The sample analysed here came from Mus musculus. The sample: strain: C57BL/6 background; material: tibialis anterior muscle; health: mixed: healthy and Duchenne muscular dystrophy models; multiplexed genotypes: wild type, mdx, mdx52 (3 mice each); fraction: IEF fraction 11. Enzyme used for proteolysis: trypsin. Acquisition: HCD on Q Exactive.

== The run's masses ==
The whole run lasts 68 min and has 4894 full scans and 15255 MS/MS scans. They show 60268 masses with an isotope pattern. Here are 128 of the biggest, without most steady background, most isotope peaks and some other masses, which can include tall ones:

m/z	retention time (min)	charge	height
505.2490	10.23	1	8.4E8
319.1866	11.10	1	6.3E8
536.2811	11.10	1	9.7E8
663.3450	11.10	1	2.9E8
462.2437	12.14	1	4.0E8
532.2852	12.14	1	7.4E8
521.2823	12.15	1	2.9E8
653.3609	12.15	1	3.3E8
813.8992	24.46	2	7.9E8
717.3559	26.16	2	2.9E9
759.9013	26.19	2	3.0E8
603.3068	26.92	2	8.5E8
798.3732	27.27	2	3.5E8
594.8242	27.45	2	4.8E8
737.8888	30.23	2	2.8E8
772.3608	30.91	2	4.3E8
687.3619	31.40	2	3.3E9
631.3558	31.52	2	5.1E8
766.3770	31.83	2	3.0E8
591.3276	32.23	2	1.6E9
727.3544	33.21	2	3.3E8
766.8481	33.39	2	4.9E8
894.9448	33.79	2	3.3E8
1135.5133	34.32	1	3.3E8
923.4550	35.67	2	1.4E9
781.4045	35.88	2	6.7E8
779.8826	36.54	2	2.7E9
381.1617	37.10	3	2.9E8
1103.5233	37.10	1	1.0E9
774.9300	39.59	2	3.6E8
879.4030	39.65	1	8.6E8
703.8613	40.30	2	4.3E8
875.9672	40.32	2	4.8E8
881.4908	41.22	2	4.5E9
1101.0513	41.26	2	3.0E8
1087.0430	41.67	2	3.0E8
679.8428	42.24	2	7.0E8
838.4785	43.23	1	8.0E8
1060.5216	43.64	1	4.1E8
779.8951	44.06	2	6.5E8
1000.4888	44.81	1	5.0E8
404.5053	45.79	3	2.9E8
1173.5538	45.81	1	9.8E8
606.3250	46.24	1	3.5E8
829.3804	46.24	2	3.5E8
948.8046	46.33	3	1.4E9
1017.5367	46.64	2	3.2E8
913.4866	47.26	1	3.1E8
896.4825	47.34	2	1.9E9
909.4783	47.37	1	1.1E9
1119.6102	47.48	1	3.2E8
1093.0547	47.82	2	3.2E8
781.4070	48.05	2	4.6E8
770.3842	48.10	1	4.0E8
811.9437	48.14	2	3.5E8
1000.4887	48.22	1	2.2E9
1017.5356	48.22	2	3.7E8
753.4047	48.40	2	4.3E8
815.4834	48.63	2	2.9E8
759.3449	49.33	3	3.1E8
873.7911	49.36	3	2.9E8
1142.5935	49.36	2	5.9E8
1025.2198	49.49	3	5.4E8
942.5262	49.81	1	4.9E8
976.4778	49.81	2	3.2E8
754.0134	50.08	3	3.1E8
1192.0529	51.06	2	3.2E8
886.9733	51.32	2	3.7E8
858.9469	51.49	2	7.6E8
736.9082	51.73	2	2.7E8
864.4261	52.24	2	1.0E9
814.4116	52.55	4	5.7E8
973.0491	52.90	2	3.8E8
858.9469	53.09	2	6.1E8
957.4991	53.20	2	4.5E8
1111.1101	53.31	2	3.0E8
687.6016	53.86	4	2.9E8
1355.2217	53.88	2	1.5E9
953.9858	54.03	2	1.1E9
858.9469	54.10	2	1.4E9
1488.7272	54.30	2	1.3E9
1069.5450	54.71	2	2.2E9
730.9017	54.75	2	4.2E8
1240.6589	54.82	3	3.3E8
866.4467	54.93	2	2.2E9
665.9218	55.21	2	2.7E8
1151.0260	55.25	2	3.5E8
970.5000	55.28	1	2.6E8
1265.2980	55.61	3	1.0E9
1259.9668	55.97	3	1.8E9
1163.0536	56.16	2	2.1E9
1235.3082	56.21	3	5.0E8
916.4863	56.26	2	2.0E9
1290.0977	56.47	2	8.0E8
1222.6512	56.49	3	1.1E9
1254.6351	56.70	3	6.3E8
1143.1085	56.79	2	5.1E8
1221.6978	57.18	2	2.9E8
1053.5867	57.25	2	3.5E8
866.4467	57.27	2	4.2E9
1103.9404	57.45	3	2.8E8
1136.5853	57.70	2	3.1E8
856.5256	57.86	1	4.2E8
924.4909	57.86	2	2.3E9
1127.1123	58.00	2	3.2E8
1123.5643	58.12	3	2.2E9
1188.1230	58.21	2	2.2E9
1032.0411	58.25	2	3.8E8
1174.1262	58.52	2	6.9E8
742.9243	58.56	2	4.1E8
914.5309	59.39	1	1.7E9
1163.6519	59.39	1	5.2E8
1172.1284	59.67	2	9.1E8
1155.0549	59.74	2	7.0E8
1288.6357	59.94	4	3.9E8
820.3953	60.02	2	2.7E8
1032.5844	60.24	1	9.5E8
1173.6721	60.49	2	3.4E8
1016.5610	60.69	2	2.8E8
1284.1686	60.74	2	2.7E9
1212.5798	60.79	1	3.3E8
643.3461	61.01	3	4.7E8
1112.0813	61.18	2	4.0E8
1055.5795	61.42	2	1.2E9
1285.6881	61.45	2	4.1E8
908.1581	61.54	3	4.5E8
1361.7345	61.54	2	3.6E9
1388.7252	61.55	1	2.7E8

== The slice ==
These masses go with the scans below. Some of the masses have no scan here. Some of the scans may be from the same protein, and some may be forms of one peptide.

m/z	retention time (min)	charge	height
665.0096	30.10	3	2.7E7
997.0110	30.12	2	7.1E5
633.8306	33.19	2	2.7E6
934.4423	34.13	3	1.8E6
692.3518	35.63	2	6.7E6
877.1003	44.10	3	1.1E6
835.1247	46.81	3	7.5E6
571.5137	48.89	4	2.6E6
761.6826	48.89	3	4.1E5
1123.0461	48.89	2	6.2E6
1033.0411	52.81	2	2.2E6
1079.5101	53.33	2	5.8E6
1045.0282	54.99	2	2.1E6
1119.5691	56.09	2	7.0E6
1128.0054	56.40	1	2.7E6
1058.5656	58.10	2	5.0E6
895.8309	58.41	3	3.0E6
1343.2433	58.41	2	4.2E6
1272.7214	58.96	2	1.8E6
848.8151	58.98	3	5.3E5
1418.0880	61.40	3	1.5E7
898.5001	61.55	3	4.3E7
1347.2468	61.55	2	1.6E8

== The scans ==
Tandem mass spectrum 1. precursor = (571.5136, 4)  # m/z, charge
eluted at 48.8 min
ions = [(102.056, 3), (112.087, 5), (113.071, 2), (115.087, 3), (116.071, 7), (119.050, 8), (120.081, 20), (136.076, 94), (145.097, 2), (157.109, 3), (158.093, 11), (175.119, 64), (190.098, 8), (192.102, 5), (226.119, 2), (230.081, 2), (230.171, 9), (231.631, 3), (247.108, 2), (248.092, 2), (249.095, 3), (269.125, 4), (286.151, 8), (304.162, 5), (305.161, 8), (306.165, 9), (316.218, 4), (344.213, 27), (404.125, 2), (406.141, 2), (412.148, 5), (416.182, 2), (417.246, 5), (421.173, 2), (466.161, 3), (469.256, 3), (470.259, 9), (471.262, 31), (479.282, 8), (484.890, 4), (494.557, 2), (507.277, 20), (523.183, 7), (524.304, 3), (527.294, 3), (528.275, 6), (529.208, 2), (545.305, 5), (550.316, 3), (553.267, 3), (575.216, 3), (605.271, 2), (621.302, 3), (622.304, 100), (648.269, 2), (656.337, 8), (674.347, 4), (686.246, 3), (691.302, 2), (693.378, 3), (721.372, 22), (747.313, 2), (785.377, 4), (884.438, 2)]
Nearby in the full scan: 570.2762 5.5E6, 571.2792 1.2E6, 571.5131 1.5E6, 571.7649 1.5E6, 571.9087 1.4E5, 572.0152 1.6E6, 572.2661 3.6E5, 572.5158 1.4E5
Assignments: 175.119 y1 +R; 304.162 y2 +E; 417.246 y3 +L; 545.305 y4 +Q; 674.347 y5 +E; 421.173 y6++ +E[Cation:Ca]; 529.208 y8++ +SE; 344.213 b1 +[TMT6plex]-N; 507.277 b2 +Y; 622.304 b3 +D; 721.372 b4 +V; 884.438 b5 +Y; 157.109 y1-H2O; 158.093 y1-NH3; 286.151 y2-H2O; 527.294 y4-H2O; 528.275 y4-NH3; 656.337 y5-H2O; 691.302 y12-H2O++; 316.218 a1; 479.282 a2; 693.378 a4; 102.056 immonium E; 112.087 immonium R-NH3; 136.076 immonium Y; 230.171 cleaved tag
Leading candidate: [TMT6plex]-NYDVYTAGLSEEEQLER + a calcium ion in place of two protons (+37.947 Da) (site open)
Match probability: 90%
Protein: Rhomboid-related protein 4 (Rhbdd1, Q8BHC7)

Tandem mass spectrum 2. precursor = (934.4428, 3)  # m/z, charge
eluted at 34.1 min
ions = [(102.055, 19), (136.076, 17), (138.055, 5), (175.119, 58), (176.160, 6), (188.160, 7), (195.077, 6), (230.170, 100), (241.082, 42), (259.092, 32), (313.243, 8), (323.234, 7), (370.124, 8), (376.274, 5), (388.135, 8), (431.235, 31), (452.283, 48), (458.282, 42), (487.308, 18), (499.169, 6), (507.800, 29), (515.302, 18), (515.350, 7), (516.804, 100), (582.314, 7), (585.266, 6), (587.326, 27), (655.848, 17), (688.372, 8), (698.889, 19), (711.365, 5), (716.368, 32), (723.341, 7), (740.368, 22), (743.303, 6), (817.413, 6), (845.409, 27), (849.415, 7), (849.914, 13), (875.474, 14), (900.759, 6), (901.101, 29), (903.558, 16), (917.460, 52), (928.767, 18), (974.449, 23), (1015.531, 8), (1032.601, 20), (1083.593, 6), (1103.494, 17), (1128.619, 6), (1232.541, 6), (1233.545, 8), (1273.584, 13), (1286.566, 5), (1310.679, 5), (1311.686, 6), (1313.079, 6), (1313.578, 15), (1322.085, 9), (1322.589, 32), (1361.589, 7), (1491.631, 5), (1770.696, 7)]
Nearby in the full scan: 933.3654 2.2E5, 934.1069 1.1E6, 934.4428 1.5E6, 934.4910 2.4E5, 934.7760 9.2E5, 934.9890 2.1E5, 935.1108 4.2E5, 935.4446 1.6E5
Assignments: 175.119 y1 +R; 323.234 y3++ +LK[TMT6plex]; 903.558 y6 +GSN; 452.283 y6++; 1032.601 y7 +E; 516.804 y7++; 1310.679 y9 +YD; 655.848 y9++; 849.415 y12++ +EEE; 458.282 b1 +[TMT6plex]-K[Succinyl]; 587.326 b2 +E; 716.368 b3 +E; 845.409 b4 +E; 974.449 b5 +E; 1103.494 b6 +E; 1232.541 b7 +E; 1361.589 b8 +E; 515.350 y2-NH3; 507.800 y7-H2O++; 711.365 y10-H2O++; 688.372 a3; 817.413 a4; 241.082 int(EE-H2O); 259.092 int(EE); 370.124 int(EEE-H2O); 388.135 int(EEE); 102.055 immonium E; 136.076 immonium Y; 230.170 cleaved tag; 849.914 y12++ isotope; 1233.545 b7 isotope; 1311.686 y9 isotope
Leading candidate: [TMT6plex]-K[Succinyl]EEEEEEEEYDEGSNLK[TMT6plex]R as its M+1 isotope
Match probability: 90%
Protein: Malectin (Mlec, Q6ZQI3)

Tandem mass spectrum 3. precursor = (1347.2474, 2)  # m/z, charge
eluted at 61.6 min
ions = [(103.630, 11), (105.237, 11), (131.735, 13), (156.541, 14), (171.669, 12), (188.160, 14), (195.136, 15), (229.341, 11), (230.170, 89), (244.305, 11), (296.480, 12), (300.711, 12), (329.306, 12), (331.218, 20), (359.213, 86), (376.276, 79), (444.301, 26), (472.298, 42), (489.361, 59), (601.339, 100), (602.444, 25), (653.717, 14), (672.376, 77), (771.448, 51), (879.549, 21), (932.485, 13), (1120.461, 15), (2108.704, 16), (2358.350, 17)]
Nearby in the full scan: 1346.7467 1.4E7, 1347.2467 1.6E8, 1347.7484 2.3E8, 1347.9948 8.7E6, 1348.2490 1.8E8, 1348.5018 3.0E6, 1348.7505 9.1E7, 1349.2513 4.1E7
Assignments: 376.276 y1 +K[TMT6plex]; 489.361 y2 +I; 602.444 y3 +L; 879.549 y5 +NY; 359.213 b1 +[TMT6plex]-E; 472.298 b2 +L; 601.339 b3 +E; 672.376 b4 +A; 771.448 b5 +V; 331.218 a1; 444.301 a2; 230.170 cleaved tag
Leading candidate: [TMT6plex]-ELEAVC[Carbamidomethyl]QDVLSLLDNYLIK[TMT6plex]
Match probability: 99%
Protein: 14-3-3 protein gamma (Ywhag, P61982)

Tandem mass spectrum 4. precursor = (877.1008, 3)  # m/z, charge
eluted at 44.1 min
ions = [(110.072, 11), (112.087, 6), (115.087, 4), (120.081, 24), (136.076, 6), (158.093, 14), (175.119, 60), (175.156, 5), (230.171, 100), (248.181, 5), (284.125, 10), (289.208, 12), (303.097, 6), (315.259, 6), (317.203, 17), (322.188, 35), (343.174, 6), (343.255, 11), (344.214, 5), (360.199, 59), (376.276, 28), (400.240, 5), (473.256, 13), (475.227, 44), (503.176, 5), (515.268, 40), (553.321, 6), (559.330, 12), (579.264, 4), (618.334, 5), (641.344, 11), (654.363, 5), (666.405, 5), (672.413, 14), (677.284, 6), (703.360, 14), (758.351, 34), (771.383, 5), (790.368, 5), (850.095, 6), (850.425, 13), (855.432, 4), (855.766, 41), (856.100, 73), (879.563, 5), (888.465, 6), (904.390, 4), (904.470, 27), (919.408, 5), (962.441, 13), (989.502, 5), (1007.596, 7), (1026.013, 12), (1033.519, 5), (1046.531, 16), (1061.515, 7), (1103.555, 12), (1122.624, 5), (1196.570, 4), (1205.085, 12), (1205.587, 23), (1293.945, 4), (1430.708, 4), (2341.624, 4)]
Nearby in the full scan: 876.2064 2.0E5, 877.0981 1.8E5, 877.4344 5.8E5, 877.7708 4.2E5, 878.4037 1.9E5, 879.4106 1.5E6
Assignments: 175.119 y1 +R; 360.199 y3 +NA; 475.227 y4 +D; 677.284 y6 +SD; 790.368 y7 +I; 919.408 y8 +E; 703.360 y10++ +K[TMT6plex]E; 904.470 y14++; 1026.013 y16++ +QD; 317.203 b1 +[TMT6plex]-S; 579.264 b3 +M[Oxidation]D; 158.093 y1-NH3; 343.174 y3-NH3; 400.240 b2-CH4SO; 515.268 b3-CH4SO; 758.351 b5-CH4SO; 962.441 b7-CH4SO; 1061.515 b8-CH4SO; 289.208 a1; 855.766 p-CH4SO+++; 112.087 immonium R-NH3; 120.081 immonium F; 230.171 cleaved tag; 856.100 p-CH4SO+++ isotope
Leading candidate: [TMT6plex]-SM[Oxidation]DQDFGVVK[TMT6plex]EEISDDNAR
Match probability: 99%
Protein: Segment polarity protein dishevelled homolog DVL-2 (Dvl2, Q60838)

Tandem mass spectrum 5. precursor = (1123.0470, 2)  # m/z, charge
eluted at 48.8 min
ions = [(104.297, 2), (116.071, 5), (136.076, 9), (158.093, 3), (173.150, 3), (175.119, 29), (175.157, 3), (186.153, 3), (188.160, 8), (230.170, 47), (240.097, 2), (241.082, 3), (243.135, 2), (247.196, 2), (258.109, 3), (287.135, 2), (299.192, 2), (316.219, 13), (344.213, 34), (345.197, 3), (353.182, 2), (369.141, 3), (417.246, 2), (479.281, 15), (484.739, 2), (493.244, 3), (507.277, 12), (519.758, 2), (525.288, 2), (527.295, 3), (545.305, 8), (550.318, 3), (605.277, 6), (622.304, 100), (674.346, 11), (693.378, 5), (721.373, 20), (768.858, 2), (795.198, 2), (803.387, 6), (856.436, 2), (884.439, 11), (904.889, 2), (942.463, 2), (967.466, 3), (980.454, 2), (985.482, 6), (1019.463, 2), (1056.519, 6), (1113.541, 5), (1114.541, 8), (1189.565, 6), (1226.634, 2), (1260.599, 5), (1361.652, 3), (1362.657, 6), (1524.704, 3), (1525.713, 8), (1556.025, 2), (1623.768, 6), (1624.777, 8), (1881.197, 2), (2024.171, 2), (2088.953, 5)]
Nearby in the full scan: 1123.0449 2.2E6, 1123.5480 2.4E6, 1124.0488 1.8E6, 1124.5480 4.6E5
Against scan 1, this peptide measures about 37.95 Da lighter. Recurring here: scan 1's b2, b3, b4, b5, y1, y3, y4 and y5.
Assignments: 175.119 y1 +R; 417.246 y3 +LE; 545.305 y4 +Q; 674.346 y5 +E; 803.387 y6 +E; 1019.463 y8 +SE; 1189.565 y10 +GL; 1260.599 y11 +A; 1361.652 y12 +T; 1524.704 y13 +Y; 1623.768 y14 +V; 344.213 b1 +[TMT6plex]-N; 507.277 b2 +Y; 622.304 b3 +D; 721.373 b4 +V; 884.439 b5 +Y; 985.482 b6 +T; 1056.519 b7 +A; 1113.541 b8 +G; 1226.634 b9 +L; 158.093 y1-NH3; 287.135 y2-NH3; 527.295 y4-H2O; 605.277 b3-NH3; 967.466 b6-H2O; 316.219 a1; 479.281 a2; 693.378 a4; 856.436 a5; 1114.541 p-NH3++; 240.097 int(EQ-H2O); 243.135 int(LE); 258.109 int(EQ); 136.076 immonium Y; 230.170 cleaved tag; 1624.777 y14 isotope
Leading candidate: [TMT6plex]-NYDVYTAGLSEEEQLER
Match probability: 99%
Protein: Rhomboid-related protein 4 (Rhbdd1, Q8BHC7)

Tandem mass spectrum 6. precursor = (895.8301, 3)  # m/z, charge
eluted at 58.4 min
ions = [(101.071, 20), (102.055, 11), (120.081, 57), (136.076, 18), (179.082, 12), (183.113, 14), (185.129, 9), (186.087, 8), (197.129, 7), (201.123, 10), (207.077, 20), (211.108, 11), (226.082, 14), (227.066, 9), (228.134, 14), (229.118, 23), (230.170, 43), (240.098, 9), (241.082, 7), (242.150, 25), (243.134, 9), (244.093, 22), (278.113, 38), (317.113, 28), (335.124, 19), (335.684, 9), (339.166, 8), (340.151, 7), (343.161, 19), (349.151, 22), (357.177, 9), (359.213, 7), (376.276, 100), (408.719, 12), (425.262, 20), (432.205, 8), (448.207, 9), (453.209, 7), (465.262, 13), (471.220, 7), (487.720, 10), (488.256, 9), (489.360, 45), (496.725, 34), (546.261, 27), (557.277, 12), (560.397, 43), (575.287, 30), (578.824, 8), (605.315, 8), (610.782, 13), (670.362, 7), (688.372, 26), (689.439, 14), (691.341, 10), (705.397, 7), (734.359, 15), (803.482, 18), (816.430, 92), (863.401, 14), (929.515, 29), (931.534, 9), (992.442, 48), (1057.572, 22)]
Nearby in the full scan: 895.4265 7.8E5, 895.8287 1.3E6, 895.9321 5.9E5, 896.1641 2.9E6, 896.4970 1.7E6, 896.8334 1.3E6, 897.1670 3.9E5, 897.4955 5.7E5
Assignments: 376.276 y1 +K[TMT6plex]; 489.360 y2 +L; 560.397 y3 +A; 689.439 y4 +E; 803.482 y5 +N; 931.534 y6 +Q; 359.213 b1 +[TMT6plex]-E; 488.256 b2 +E; 575.287 b3 +S; 688.372 b4 +L; 816.430 b5 +Q; 929.515 b6 +I; 1057.572 b7 +Q; 578.824 y8-NH3++; 557.277 b3-H2O; 670.362 b4-H2O; 343.161 int(VQD); 357.177 int(QDI); 471.220 int(QVQD); 101.071 immonium Q; 102.055 immonium E; 230.170 cleaved tag
Leading candidate: [TMT6plex]-EESLQIQVQDILEQNEALK[TMT6plex]
Match probability: 99%
Protein: Kinectin (Ktn1, Q61595)

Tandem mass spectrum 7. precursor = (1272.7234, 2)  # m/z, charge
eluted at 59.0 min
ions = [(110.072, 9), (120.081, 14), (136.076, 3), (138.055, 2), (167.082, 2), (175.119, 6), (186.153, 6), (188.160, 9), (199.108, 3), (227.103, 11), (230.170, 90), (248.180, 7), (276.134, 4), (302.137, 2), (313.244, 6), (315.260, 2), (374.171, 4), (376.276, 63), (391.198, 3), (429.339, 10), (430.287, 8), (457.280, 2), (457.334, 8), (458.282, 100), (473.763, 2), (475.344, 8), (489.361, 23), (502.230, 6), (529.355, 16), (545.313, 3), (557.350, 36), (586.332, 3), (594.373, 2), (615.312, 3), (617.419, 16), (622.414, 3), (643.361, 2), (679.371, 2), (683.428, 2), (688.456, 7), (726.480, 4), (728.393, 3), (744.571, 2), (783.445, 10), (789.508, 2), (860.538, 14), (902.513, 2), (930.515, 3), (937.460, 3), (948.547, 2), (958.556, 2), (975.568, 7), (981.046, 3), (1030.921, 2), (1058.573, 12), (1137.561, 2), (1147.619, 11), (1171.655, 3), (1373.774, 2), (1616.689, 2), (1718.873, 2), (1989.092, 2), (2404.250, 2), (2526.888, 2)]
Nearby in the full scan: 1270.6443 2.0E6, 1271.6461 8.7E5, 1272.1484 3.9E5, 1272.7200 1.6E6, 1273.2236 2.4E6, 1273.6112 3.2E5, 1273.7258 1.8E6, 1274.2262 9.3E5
Assignments: 376.276 y1 +K[TMT6plex]; 489.361 y2 +L; 617.419 y3 +Q; 688.456 y4 +A; 789.508 y5 +T; 860.538 y6 +A; 975.568 y7 +D; 1147.619 y9 +GD; 1373.774 y11 +LI; 458.282 b1 +[TMT6plex]-K[Succinyl]; 557.350 b2 +V; 783.445 b4 +PE; 930.515 b5 +F; 1058.573 b6 +Q; 1171.655 b7 +L; 430.287 a1; 529.355 a2; 902.513 a5; 199.108 int(PE-CO); 227.103 int(PE); 276.134 int(FQ); 374.171 int(PEF); 502.230 int(PEFQ); 615.312 int(PEFQL); 120.081 immonium F; 230.170 cleaved tag
Leading candidate: [TMT6plex]-K[Succinyl]VPEFQLLIGDDATAQLK[TMT6plex]
Match probability: 90%
Protein: Mannose-6-phosphate isomerase (Mpi, Q924M7)

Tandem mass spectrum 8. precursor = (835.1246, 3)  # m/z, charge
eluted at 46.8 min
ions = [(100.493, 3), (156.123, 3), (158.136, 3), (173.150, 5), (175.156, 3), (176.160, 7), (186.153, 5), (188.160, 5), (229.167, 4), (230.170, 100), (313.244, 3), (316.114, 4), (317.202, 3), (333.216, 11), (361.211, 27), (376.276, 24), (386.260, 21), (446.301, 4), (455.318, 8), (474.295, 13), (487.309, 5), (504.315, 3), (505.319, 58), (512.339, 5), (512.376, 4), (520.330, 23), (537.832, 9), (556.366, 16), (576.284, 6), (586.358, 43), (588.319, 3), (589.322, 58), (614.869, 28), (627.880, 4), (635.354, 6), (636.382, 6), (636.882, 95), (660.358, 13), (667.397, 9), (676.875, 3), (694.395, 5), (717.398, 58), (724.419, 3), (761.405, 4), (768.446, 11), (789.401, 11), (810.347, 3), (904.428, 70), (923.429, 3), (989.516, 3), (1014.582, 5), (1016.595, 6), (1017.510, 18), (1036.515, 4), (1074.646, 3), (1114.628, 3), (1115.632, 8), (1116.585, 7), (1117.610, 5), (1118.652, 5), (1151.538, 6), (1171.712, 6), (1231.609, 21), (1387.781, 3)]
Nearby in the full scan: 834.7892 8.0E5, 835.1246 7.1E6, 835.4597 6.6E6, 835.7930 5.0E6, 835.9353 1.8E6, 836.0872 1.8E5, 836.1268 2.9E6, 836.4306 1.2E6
Assignments: none
Leading candidate: no confident match

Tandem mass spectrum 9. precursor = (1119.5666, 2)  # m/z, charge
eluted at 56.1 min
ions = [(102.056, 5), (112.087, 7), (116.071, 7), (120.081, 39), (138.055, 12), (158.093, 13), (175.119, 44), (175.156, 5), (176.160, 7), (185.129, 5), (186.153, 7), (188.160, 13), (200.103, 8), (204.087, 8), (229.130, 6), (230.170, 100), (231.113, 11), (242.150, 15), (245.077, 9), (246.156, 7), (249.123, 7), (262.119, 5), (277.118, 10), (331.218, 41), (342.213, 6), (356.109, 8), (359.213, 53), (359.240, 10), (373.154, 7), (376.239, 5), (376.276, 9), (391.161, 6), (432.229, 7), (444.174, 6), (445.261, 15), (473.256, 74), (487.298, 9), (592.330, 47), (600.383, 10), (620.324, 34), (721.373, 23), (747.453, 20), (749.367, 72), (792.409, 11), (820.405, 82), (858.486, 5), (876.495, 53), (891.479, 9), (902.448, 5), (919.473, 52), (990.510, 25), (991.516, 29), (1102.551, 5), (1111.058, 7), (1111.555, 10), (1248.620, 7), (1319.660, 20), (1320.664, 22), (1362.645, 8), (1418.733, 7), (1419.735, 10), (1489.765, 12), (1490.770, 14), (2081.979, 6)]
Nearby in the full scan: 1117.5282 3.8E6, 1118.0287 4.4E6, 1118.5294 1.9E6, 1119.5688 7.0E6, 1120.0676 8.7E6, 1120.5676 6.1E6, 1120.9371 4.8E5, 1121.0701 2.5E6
Assignments: 175.119 y1 +R; 246.156 y2 +A; 359.240 y3 +L; 487.298 y4 +Q; 600.383 y5 +L; 747.453 y6 +F; 876.495 y7 +E; 991.516 y8 +D; 1248.620 y10 +QE; 1319.660 y11 +A; 1418.733 y12 +V; 1489.765 y13 +A; 359.213 b1 +[TMT6plex]-E; 473.256 b2 +N; 620.324 b3 +F; 749.367 b4 +E; 820.405 b5 +A; 919.473 b6 +V; 990.510 b7 +A; 1362.645 b10 +QED; 158.093 y1-NH3; 229.130 y2-NH3; 342.213 y3-NH3; 858.486 y7-H2O; 1102.551 y9-H2O; 902.448 b6-NH3; 331.218 a1; 445.261 a2; 592.330 a3; 721.373 a4; 792.409 a5; 891.479 a6; 1111.058 p-NH3++; 185.129 int(LA); 200.103 int(AQ); 242.150 int(LQ); 245.077 int(ED); 249.123 int(FE-CO); 262.119 int(NF); 277.118 int(FE); 373.154 int(NFE-H2O); 391.161 int(NFE); 444.174 int(AQED); 102.056 immonium E; 112.087 immonium R-NH3; 120.081 immonium F; 230.170 cleaved tag; 1111.555 p-NH3++ isotope; 1320.664 y11 isotope; 1419.735 y12 isotope; 1490.770 y13 isotope
Leading candidate: [TMT6plex]-ENFEAVAQEDEFLQLAR
Match probability: 99%
Protein: Kelch-like protein 30 (Klhl30, Q8C3F7)

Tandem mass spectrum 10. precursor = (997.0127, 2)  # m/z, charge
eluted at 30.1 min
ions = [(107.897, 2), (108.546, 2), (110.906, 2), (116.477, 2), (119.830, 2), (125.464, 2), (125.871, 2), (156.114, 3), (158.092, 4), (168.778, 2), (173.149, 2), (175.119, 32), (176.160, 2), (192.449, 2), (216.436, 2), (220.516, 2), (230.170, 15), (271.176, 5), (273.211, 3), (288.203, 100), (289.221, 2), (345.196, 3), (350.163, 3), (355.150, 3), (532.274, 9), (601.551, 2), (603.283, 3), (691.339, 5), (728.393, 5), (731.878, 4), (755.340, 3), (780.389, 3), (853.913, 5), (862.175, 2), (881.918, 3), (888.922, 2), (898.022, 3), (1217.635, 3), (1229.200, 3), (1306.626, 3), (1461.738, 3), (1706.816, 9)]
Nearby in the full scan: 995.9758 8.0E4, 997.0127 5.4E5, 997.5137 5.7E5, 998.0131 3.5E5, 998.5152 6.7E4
Assignments: 175.119 y1 +R; 288.203 y2 +I; 532.274 y4 +ED; 345.196 b1 +[TMT6plex]-D; 603.283 b3 +EE; 1461.738 b9; 158.092 y1-NH3; 271.176 y2-NH3; 230.170 cleaved tag
Leading candidate: [TMT6plex]-DEEGK[TMT6plex]ELSDEDIR
Match probability: 90%
Protein: Cytochrome P450, family 4, subfamily f, polypeptide 39 (Cyp4f39, Q8BGU0)

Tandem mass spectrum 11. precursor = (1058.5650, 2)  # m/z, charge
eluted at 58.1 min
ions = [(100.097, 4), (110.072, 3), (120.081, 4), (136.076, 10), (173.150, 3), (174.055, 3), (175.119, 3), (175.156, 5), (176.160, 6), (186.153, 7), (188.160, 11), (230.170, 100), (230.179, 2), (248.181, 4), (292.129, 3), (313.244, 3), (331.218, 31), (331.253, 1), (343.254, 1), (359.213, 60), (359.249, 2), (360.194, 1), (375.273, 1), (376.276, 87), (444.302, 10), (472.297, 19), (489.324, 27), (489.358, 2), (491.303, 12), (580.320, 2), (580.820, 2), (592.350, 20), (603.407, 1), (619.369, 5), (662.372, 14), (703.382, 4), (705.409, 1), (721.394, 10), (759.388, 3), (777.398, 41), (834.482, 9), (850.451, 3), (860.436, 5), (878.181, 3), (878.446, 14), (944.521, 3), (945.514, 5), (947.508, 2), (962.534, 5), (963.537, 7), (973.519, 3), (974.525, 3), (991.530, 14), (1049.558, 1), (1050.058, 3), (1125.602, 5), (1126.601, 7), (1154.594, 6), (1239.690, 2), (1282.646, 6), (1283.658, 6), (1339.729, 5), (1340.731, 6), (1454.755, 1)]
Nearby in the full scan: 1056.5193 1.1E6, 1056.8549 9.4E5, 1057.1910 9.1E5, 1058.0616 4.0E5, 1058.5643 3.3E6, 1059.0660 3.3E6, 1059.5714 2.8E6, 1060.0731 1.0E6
Assignments: 376.276 y1 +K[TMT6plex]; 491.303 y2 +D; 592.350 y3 +T; 721.394 y4 +E; 834.482 y5 +L; 962.534 y6 +Q; 1125.602 y7 +Y; 1339.729 y9 +TL; 1454.755 y10 +D; 359.213 b1 +[TMT6plex]-E; 472.297 b2 +L; 662.372 b3 +W[Trp->Kynurenin]; 777.398 b4 +D; 878.446 b5 +T; 991.530 b6 +L; 1154.594 b7 +Y; 1282.646 b8 +Q; 359.249 y1-NH3; 703.382 y4-H2O; 944.521 y6-H2O; 945.514 y6-NH3; 759.388 b4-H2O; 860.436 b5-H2O; 973.519 b6-H2O; 331.218 a1; 444.302 a2; 850.451 a5; 963.537 a6; 1126.601 a7; 1049.558 p-H2O++; 1050.058 p-NH3++; 292.129 int(YQ); 136.076 immonium Y; 230.170 cleaved tag; 974.525 b6-H2O isotope; 1283.658 b8 isotope; 1340.731 y9 isotope
Leading candidate: [TMT6plex]-ELW[Trp->Kynurenin]DTLYQLETDK[TMT6plex]
Match probability: 90%
Protein: Troponin T, fast skeletal muscle (Tnnt3, Q9QZ47)

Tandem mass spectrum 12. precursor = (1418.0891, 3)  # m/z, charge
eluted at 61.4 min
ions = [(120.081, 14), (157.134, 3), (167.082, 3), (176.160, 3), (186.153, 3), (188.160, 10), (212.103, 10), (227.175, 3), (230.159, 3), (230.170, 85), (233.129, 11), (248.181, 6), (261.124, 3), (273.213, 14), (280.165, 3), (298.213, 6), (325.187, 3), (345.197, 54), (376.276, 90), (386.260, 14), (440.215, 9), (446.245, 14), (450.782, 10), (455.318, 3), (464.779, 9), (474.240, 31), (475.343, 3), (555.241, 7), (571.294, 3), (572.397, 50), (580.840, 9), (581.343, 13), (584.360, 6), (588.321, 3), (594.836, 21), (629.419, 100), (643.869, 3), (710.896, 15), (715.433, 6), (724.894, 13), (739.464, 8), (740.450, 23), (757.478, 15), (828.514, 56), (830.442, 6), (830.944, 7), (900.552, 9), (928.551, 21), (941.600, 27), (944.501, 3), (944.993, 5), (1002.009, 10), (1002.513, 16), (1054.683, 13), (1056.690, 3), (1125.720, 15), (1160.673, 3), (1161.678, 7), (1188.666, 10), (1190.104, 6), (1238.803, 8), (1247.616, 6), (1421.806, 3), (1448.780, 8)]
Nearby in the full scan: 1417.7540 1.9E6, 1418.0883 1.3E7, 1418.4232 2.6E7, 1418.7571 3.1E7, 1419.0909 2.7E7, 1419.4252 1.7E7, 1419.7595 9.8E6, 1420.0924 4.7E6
Assignments: 376.276 y1 +K[TMT6plex]; 475.343 y2 +V; 572.397 y3 +P; 629.419 y4 +G; 757.478 y5 +Q; 828.514 y6 +A; 941.600 y7 +I; 1054.683 y8 +L; 1125.720 y9 +A; 1238.803 y10 +L; 345.197 b1 +[TMT6plex]-D; 474.240 b2 +E; 571.294 b3 +P; 928.551 b4 +K[TMT6plex]; 464.779 b4++; 1188.666 b6 +PY; 594.836 b6++; 1448.780 b8 +PY; 724.894 b8++; 830.442 b10++ +PN; 944.501 b12++ +LD; 1002.009 b13++ +D; 740.450 y5-NH3; 446.245 a2; 900.552 a4; 1160.673 a6; 212.103 int(PN); 227.175 int(LL); 233.129 int(PY-CO); 261.124 int(PY); 298.213 int(LLA); 325.187 int(PNL); 440.215 int(PNLD); 455.318 int(PK[TMT6plex]); 555.241 int(PNLDD); 584.360 int(EPK[TMT6plex]); 715.433 int(PK[TMT6plex]PY); 120.081 immonium F; 230.170 cleaved tag; 830.944 b10++ isotope; 1002.513 b13++ isotope
Leading candidate: [TMT6plex]-DEPK[TMT6plex]PYPYPNLDDFLDDM[Oxidation]NFLLALIAQGPVK[TMT6plex]
Match probability: 99%
Protein: AMP deaminase 1 (Ampd1, Q3V1D3)

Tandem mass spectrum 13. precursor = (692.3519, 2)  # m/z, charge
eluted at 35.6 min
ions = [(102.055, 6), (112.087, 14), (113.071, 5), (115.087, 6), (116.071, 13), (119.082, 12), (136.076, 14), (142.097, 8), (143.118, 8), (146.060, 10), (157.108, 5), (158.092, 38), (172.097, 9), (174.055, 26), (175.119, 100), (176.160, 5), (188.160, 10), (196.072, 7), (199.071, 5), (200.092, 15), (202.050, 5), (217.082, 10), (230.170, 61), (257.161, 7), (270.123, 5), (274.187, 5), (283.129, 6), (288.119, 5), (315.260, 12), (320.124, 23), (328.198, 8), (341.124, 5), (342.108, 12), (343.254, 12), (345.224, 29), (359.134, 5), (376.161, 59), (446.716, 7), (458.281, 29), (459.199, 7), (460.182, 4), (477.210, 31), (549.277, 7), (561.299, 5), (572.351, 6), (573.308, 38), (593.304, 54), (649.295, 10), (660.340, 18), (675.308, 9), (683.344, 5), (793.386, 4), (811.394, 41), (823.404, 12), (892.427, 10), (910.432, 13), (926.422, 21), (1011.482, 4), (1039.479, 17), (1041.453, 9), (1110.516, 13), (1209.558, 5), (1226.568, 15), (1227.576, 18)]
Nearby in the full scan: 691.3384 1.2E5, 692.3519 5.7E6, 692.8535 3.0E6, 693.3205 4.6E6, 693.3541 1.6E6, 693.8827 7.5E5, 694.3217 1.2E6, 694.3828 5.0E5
Assignments: 175.119 y1 +R; 274.187 y2 +V; 345.224 y3 +A; 561.299 y5 +SE; 811.394 y7 +SY; 926.422 y8 +D; 1041.453 y9 +D; 343.254 b1 +[TMT6plex]-L; 458.281 b2 +D; 573.308 b3 +D; 660.340 b4 +S; 823.404 b5 +Y; 910.432 b6 +S; 1039.479 b7 +E; 1110.516 b8 +A; 157.108 y1-H2O; 158.092 y1-NH3; 257.161 y2-NH3; 328.198 y3-NH3; 793.386 y7-H2O; 892.427 b6-H2O; 315.260 a1; 1011.482 a7; 683.344 p-H2O++; 199.071 int(SE-H2O); 217.082 int(SE); 288.119 int(SEA); 102.055 immonium E; 112.087 immonium R-NH3; 136.076 immonium Y; 230.170 cleaved tag
Leading candidate: [TMT6plex]-LDDSYSEAVR
Match probability: 99%
Protein: Kinectin (Ktn1, Q61595)

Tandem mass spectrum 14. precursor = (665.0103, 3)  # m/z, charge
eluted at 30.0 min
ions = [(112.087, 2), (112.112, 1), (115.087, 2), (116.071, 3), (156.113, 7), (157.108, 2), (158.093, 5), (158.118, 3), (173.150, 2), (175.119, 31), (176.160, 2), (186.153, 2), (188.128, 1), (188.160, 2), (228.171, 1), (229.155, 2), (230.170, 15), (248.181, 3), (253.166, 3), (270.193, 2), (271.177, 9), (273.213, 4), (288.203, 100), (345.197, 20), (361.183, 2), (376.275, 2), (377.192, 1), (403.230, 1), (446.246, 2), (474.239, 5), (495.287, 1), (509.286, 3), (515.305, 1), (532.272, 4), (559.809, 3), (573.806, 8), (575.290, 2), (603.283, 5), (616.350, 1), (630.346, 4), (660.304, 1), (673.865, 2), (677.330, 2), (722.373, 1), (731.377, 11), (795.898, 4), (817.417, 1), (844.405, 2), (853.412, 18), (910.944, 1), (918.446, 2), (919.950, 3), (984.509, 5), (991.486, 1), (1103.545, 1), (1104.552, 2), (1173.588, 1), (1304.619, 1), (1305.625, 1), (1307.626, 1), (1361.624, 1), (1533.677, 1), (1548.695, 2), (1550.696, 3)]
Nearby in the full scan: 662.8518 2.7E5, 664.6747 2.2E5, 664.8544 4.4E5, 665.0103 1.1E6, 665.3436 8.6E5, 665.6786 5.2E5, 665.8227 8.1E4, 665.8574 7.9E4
The same neutral mass as scan 10, at another charge and at about the same time. The peaks in common include scan 10's b1, b3, y1, y2 and y4.
Assignments: 175.119 y1 +R; 288.203 y2 +I; 403.230 y3 +D; 532.272 y4 +E; 345.197 b1 +[TMT6plex]-D; 474.239 b2 +E; 603.283 b3 +E; 660.304 b4 +G; 509.286 b5++ +K[TMT6plex]; 573.806 b6++ +E; 630.346 b7++ +L; 673.865 b8++ +S; 731.377 b9++ +D; 795.898 b10++ +E; 853.412 b11++ +D; 157.108 y1-H2O; 158.093 y1-NH3; 270.193 y2-H2O; 271.177 y2-NH3; 722.373 b9-H2O++; 844.405 b11-H2O++; 446.246 a2; 575.290 a3; 112.087 immonium R-NH3; 230.170 cleaved tag
Leading candidate: [TMT6plex]-DEEGK[TMT6plex]ELSDEDIR
Match probability: 99%
Protein: Cytochrome P450, family 4, subfamily f, polypeptide 39 (Cyp4f39, Q8BGU0)

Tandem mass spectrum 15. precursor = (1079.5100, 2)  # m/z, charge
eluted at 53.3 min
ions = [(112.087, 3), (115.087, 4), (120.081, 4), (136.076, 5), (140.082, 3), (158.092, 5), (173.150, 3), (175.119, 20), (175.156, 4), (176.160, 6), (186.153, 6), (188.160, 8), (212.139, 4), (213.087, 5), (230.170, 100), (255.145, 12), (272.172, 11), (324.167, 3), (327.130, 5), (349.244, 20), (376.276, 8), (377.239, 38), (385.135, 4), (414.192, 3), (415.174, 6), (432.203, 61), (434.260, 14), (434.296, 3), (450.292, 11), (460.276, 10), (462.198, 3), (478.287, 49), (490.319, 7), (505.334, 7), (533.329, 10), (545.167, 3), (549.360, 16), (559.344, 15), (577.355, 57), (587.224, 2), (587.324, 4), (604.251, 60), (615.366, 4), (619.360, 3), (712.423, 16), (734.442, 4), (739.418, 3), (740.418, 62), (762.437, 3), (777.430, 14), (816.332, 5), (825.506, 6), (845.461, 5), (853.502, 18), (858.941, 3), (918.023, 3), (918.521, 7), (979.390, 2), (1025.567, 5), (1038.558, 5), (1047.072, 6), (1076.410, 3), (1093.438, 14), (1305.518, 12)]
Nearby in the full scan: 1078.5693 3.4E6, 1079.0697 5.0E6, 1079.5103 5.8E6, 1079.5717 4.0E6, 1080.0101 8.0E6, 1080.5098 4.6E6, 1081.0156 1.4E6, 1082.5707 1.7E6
Assignments: 175.119 y1 +R; 272.172 y2 +P; 432.203 y3 +C[Carbamidomethyl]; 604.251 y5 +GD; 816.332 y7 +PD; 979.390 y8 +Y; 1093.438 y9 +N; 1305.518 y11 +PD; 377.239 b1 +[TMT6plex]-F; 478.287 b2 +T; 577.355 b3 +V; 740.418 b4 +Y; 853.502 b5 +I; 158.092 y1-NH3; 255.145 y2-NH3; 414.192 y3-H2O; 415.174 y3-NH3; 587.224 y5-NH3; 1076.410 y9-NH3; 460.276 b2-H2O; 559.344 b3-H2O; 349.244 a1; 450.292 a2; 549.360 a3; 712.423 a4; 825.506 a5; 213.087 int(PD); 327.130 int(PDN); 385.135 int(PDGD); 545.167 int(PDGDC[Carbamidomethyl]); 112.087 immonium R-NH3; 120.081 immonium F; 136.076 immonium Y; 230.170 cleaved tag
Leading candidate: [TMT6plex]-FTVYIPDNYPDGDC[Carbamidomethyl]PR
Match probability: 99%
Protein: AKT-interacting protein (Aktip, Q64362)

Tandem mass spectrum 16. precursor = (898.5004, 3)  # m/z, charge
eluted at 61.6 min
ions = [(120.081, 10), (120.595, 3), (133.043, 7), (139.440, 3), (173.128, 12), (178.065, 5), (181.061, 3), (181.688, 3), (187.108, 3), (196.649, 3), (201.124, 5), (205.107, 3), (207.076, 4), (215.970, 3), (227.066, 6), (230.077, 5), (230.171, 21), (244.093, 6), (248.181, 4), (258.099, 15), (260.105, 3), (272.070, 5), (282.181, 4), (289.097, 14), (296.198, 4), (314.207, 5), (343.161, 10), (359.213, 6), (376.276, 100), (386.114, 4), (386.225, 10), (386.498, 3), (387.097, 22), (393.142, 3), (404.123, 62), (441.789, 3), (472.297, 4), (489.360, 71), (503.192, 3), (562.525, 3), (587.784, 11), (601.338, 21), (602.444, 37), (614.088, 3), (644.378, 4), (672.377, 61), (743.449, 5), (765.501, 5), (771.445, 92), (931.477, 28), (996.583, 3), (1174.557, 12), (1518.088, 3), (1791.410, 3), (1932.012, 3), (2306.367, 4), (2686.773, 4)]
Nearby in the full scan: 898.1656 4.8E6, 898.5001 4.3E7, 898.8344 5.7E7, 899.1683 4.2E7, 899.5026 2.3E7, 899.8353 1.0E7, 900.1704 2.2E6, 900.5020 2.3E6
Same neutral mass as scan 3, at another charge and at about the same time. Recurring here: that scan's b1, b2, b3, b4, b5, y1, y2 and y3.
Assignments: 376.276 y1 +K[TMT6plex]; 489.360 y2 +I; 602.444 y3 +L; 765.501 y4 +Y; 359.213 b1 +[TMT6plex]-E; 472.297 b2 +L; 601.338 b3 +E; 672.377 b4 +A; 771.445 b5 +V; 931.477 b6 +C[Carbamidomethyl]; 1174.557 b8 +QD; 644.378 a4; 743.449 a5; 173.128 int(LS-CO); 201.124 int(LS); 230.077 int(DN); 244.093 int(QD); 260.105 int(VC[Carbamidomethyl]); 289.097 int(C[Carbamidomethyl]Q); 296.198 int(LSL-H2O); 314.207 int(LSL); 343.161 int(QDV); 393.142 int(DNY); 404.123 int(C[Carbamidomethyl]QD); 503.192 int(VC[Carbamidomethyl]QD); 133.043 immonium C(cam); 230.171 cleaved tag
Leading candidate: [TMT6plex]-ELEAVC[Carbamidomethyl]QDVLSLLDNYLIK[TMT6plex]
Match probability: 99%
Protein: 14-3-3 protein gamma (Ywhag, P61982)

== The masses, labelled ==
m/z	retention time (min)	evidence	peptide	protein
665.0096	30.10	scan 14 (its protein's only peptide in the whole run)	[TMT6plex]-DEEGK[TMT6plex]ELSDEDIR	Cyp4f39 (rests on one peptide)
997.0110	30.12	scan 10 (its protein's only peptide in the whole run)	[TMT6plex]-DEEGK[TMT6plex]ELSDEDIR	Cyp4f39 (rests on one peptide)
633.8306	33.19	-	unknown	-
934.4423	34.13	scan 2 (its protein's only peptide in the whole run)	[TMT6plex]-K[Succinyl]EEEEEEEEYDEGSNLK[TMT6plex]R as its M+1 isotope	Mlec (rests on one peptide)
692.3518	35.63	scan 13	[TMT6plex]-LDDSYSEAVR	Ktn1
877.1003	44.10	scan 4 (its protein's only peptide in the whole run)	[TMT6plex]-SM[Oxidation]DQDFGVVK[TMT6plex]EEISDDNAR	Dvl2 (rests on one peptide)
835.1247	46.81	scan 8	unknown	-
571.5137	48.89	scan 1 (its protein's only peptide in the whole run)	[TMT6plex]-NYDVYTAGLSEEEQLER plus a calcium ion in place of two protons (+37.947 Da), site not determined	Rhbdd1 (rests on one peptide)
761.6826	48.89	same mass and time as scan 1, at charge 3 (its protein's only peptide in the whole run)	[TMT6plex]-NYDVYTAGLSEEEQLER and a calcium ion in place of two protons (+37.947 Da), position not fixed by the fragments	Rhbdd1 (rests on one peptide)
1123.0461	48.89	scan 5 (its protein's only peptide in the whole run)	[TMT6plex]-NYDVYTAGLSEEEQLER	Rhbdd1 (rests on one peptide)
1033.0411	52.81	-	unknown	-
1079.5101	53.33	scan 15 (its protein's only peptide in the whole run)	[TMT6plex]-FTVYIPDNYPDGDC[Carbamidomethyl]PR	Aktip (rests on one peptide)
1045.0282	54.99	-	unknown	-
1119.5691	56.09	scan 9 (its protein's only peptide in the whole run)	[TMT6plex]-ENFEAVAQEDEFLQLAR	Klhl30 (rests on one peptide)
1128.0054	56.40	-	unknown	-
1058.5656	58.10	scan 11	[TMT6plex]-ELW[Trp->Kynurenin]DTLYQLETDK[TMT6plex]	Tnnt3
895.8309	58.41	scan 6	[TMT6plex]-EESLQIQVQDILEQNEALK[TMT6plex]	Ktn1
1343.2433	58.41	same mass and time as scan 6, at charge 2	[TMT6plex]-EESLQIQVQDILEQNEALK[TMT6plex]	Ktn1
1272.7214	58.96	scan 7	[TMT6plex]-K[Succinyl]VPEFQLLIGDDATAQLK[TMT6plex]	Mpi
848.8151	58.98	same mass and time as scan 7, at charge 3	[TMT6plex]-K[Succinyl]VPEFQLLIGDDATAQLK[TMT6plex]	Mpi
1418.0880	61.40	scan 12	[TMT6plex]-DEPK[TMT6plex]PYPYPNLDDFLDDM[Oxidation]NFLLALIAQGPVK[TMT6plex]	Ampd1
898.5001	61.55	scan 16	[TMT6plex]-ELEAVC[Carbamidomethyl]QDVLSLLDNYLIK[TMT6plex]	Ywhag
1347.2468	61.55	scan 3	[TMT6plex]-ELEAVC[Carbamidomethyl]QDVLSLLDNYLIK[TMT6plex]	Ywhag

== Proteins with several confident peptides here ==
- Scans 6 and 13: 2 peptides of Kinectin (Ktn1, Q61595). These scans cover residues 567-585 and 1217-1226 of its 1327 residues.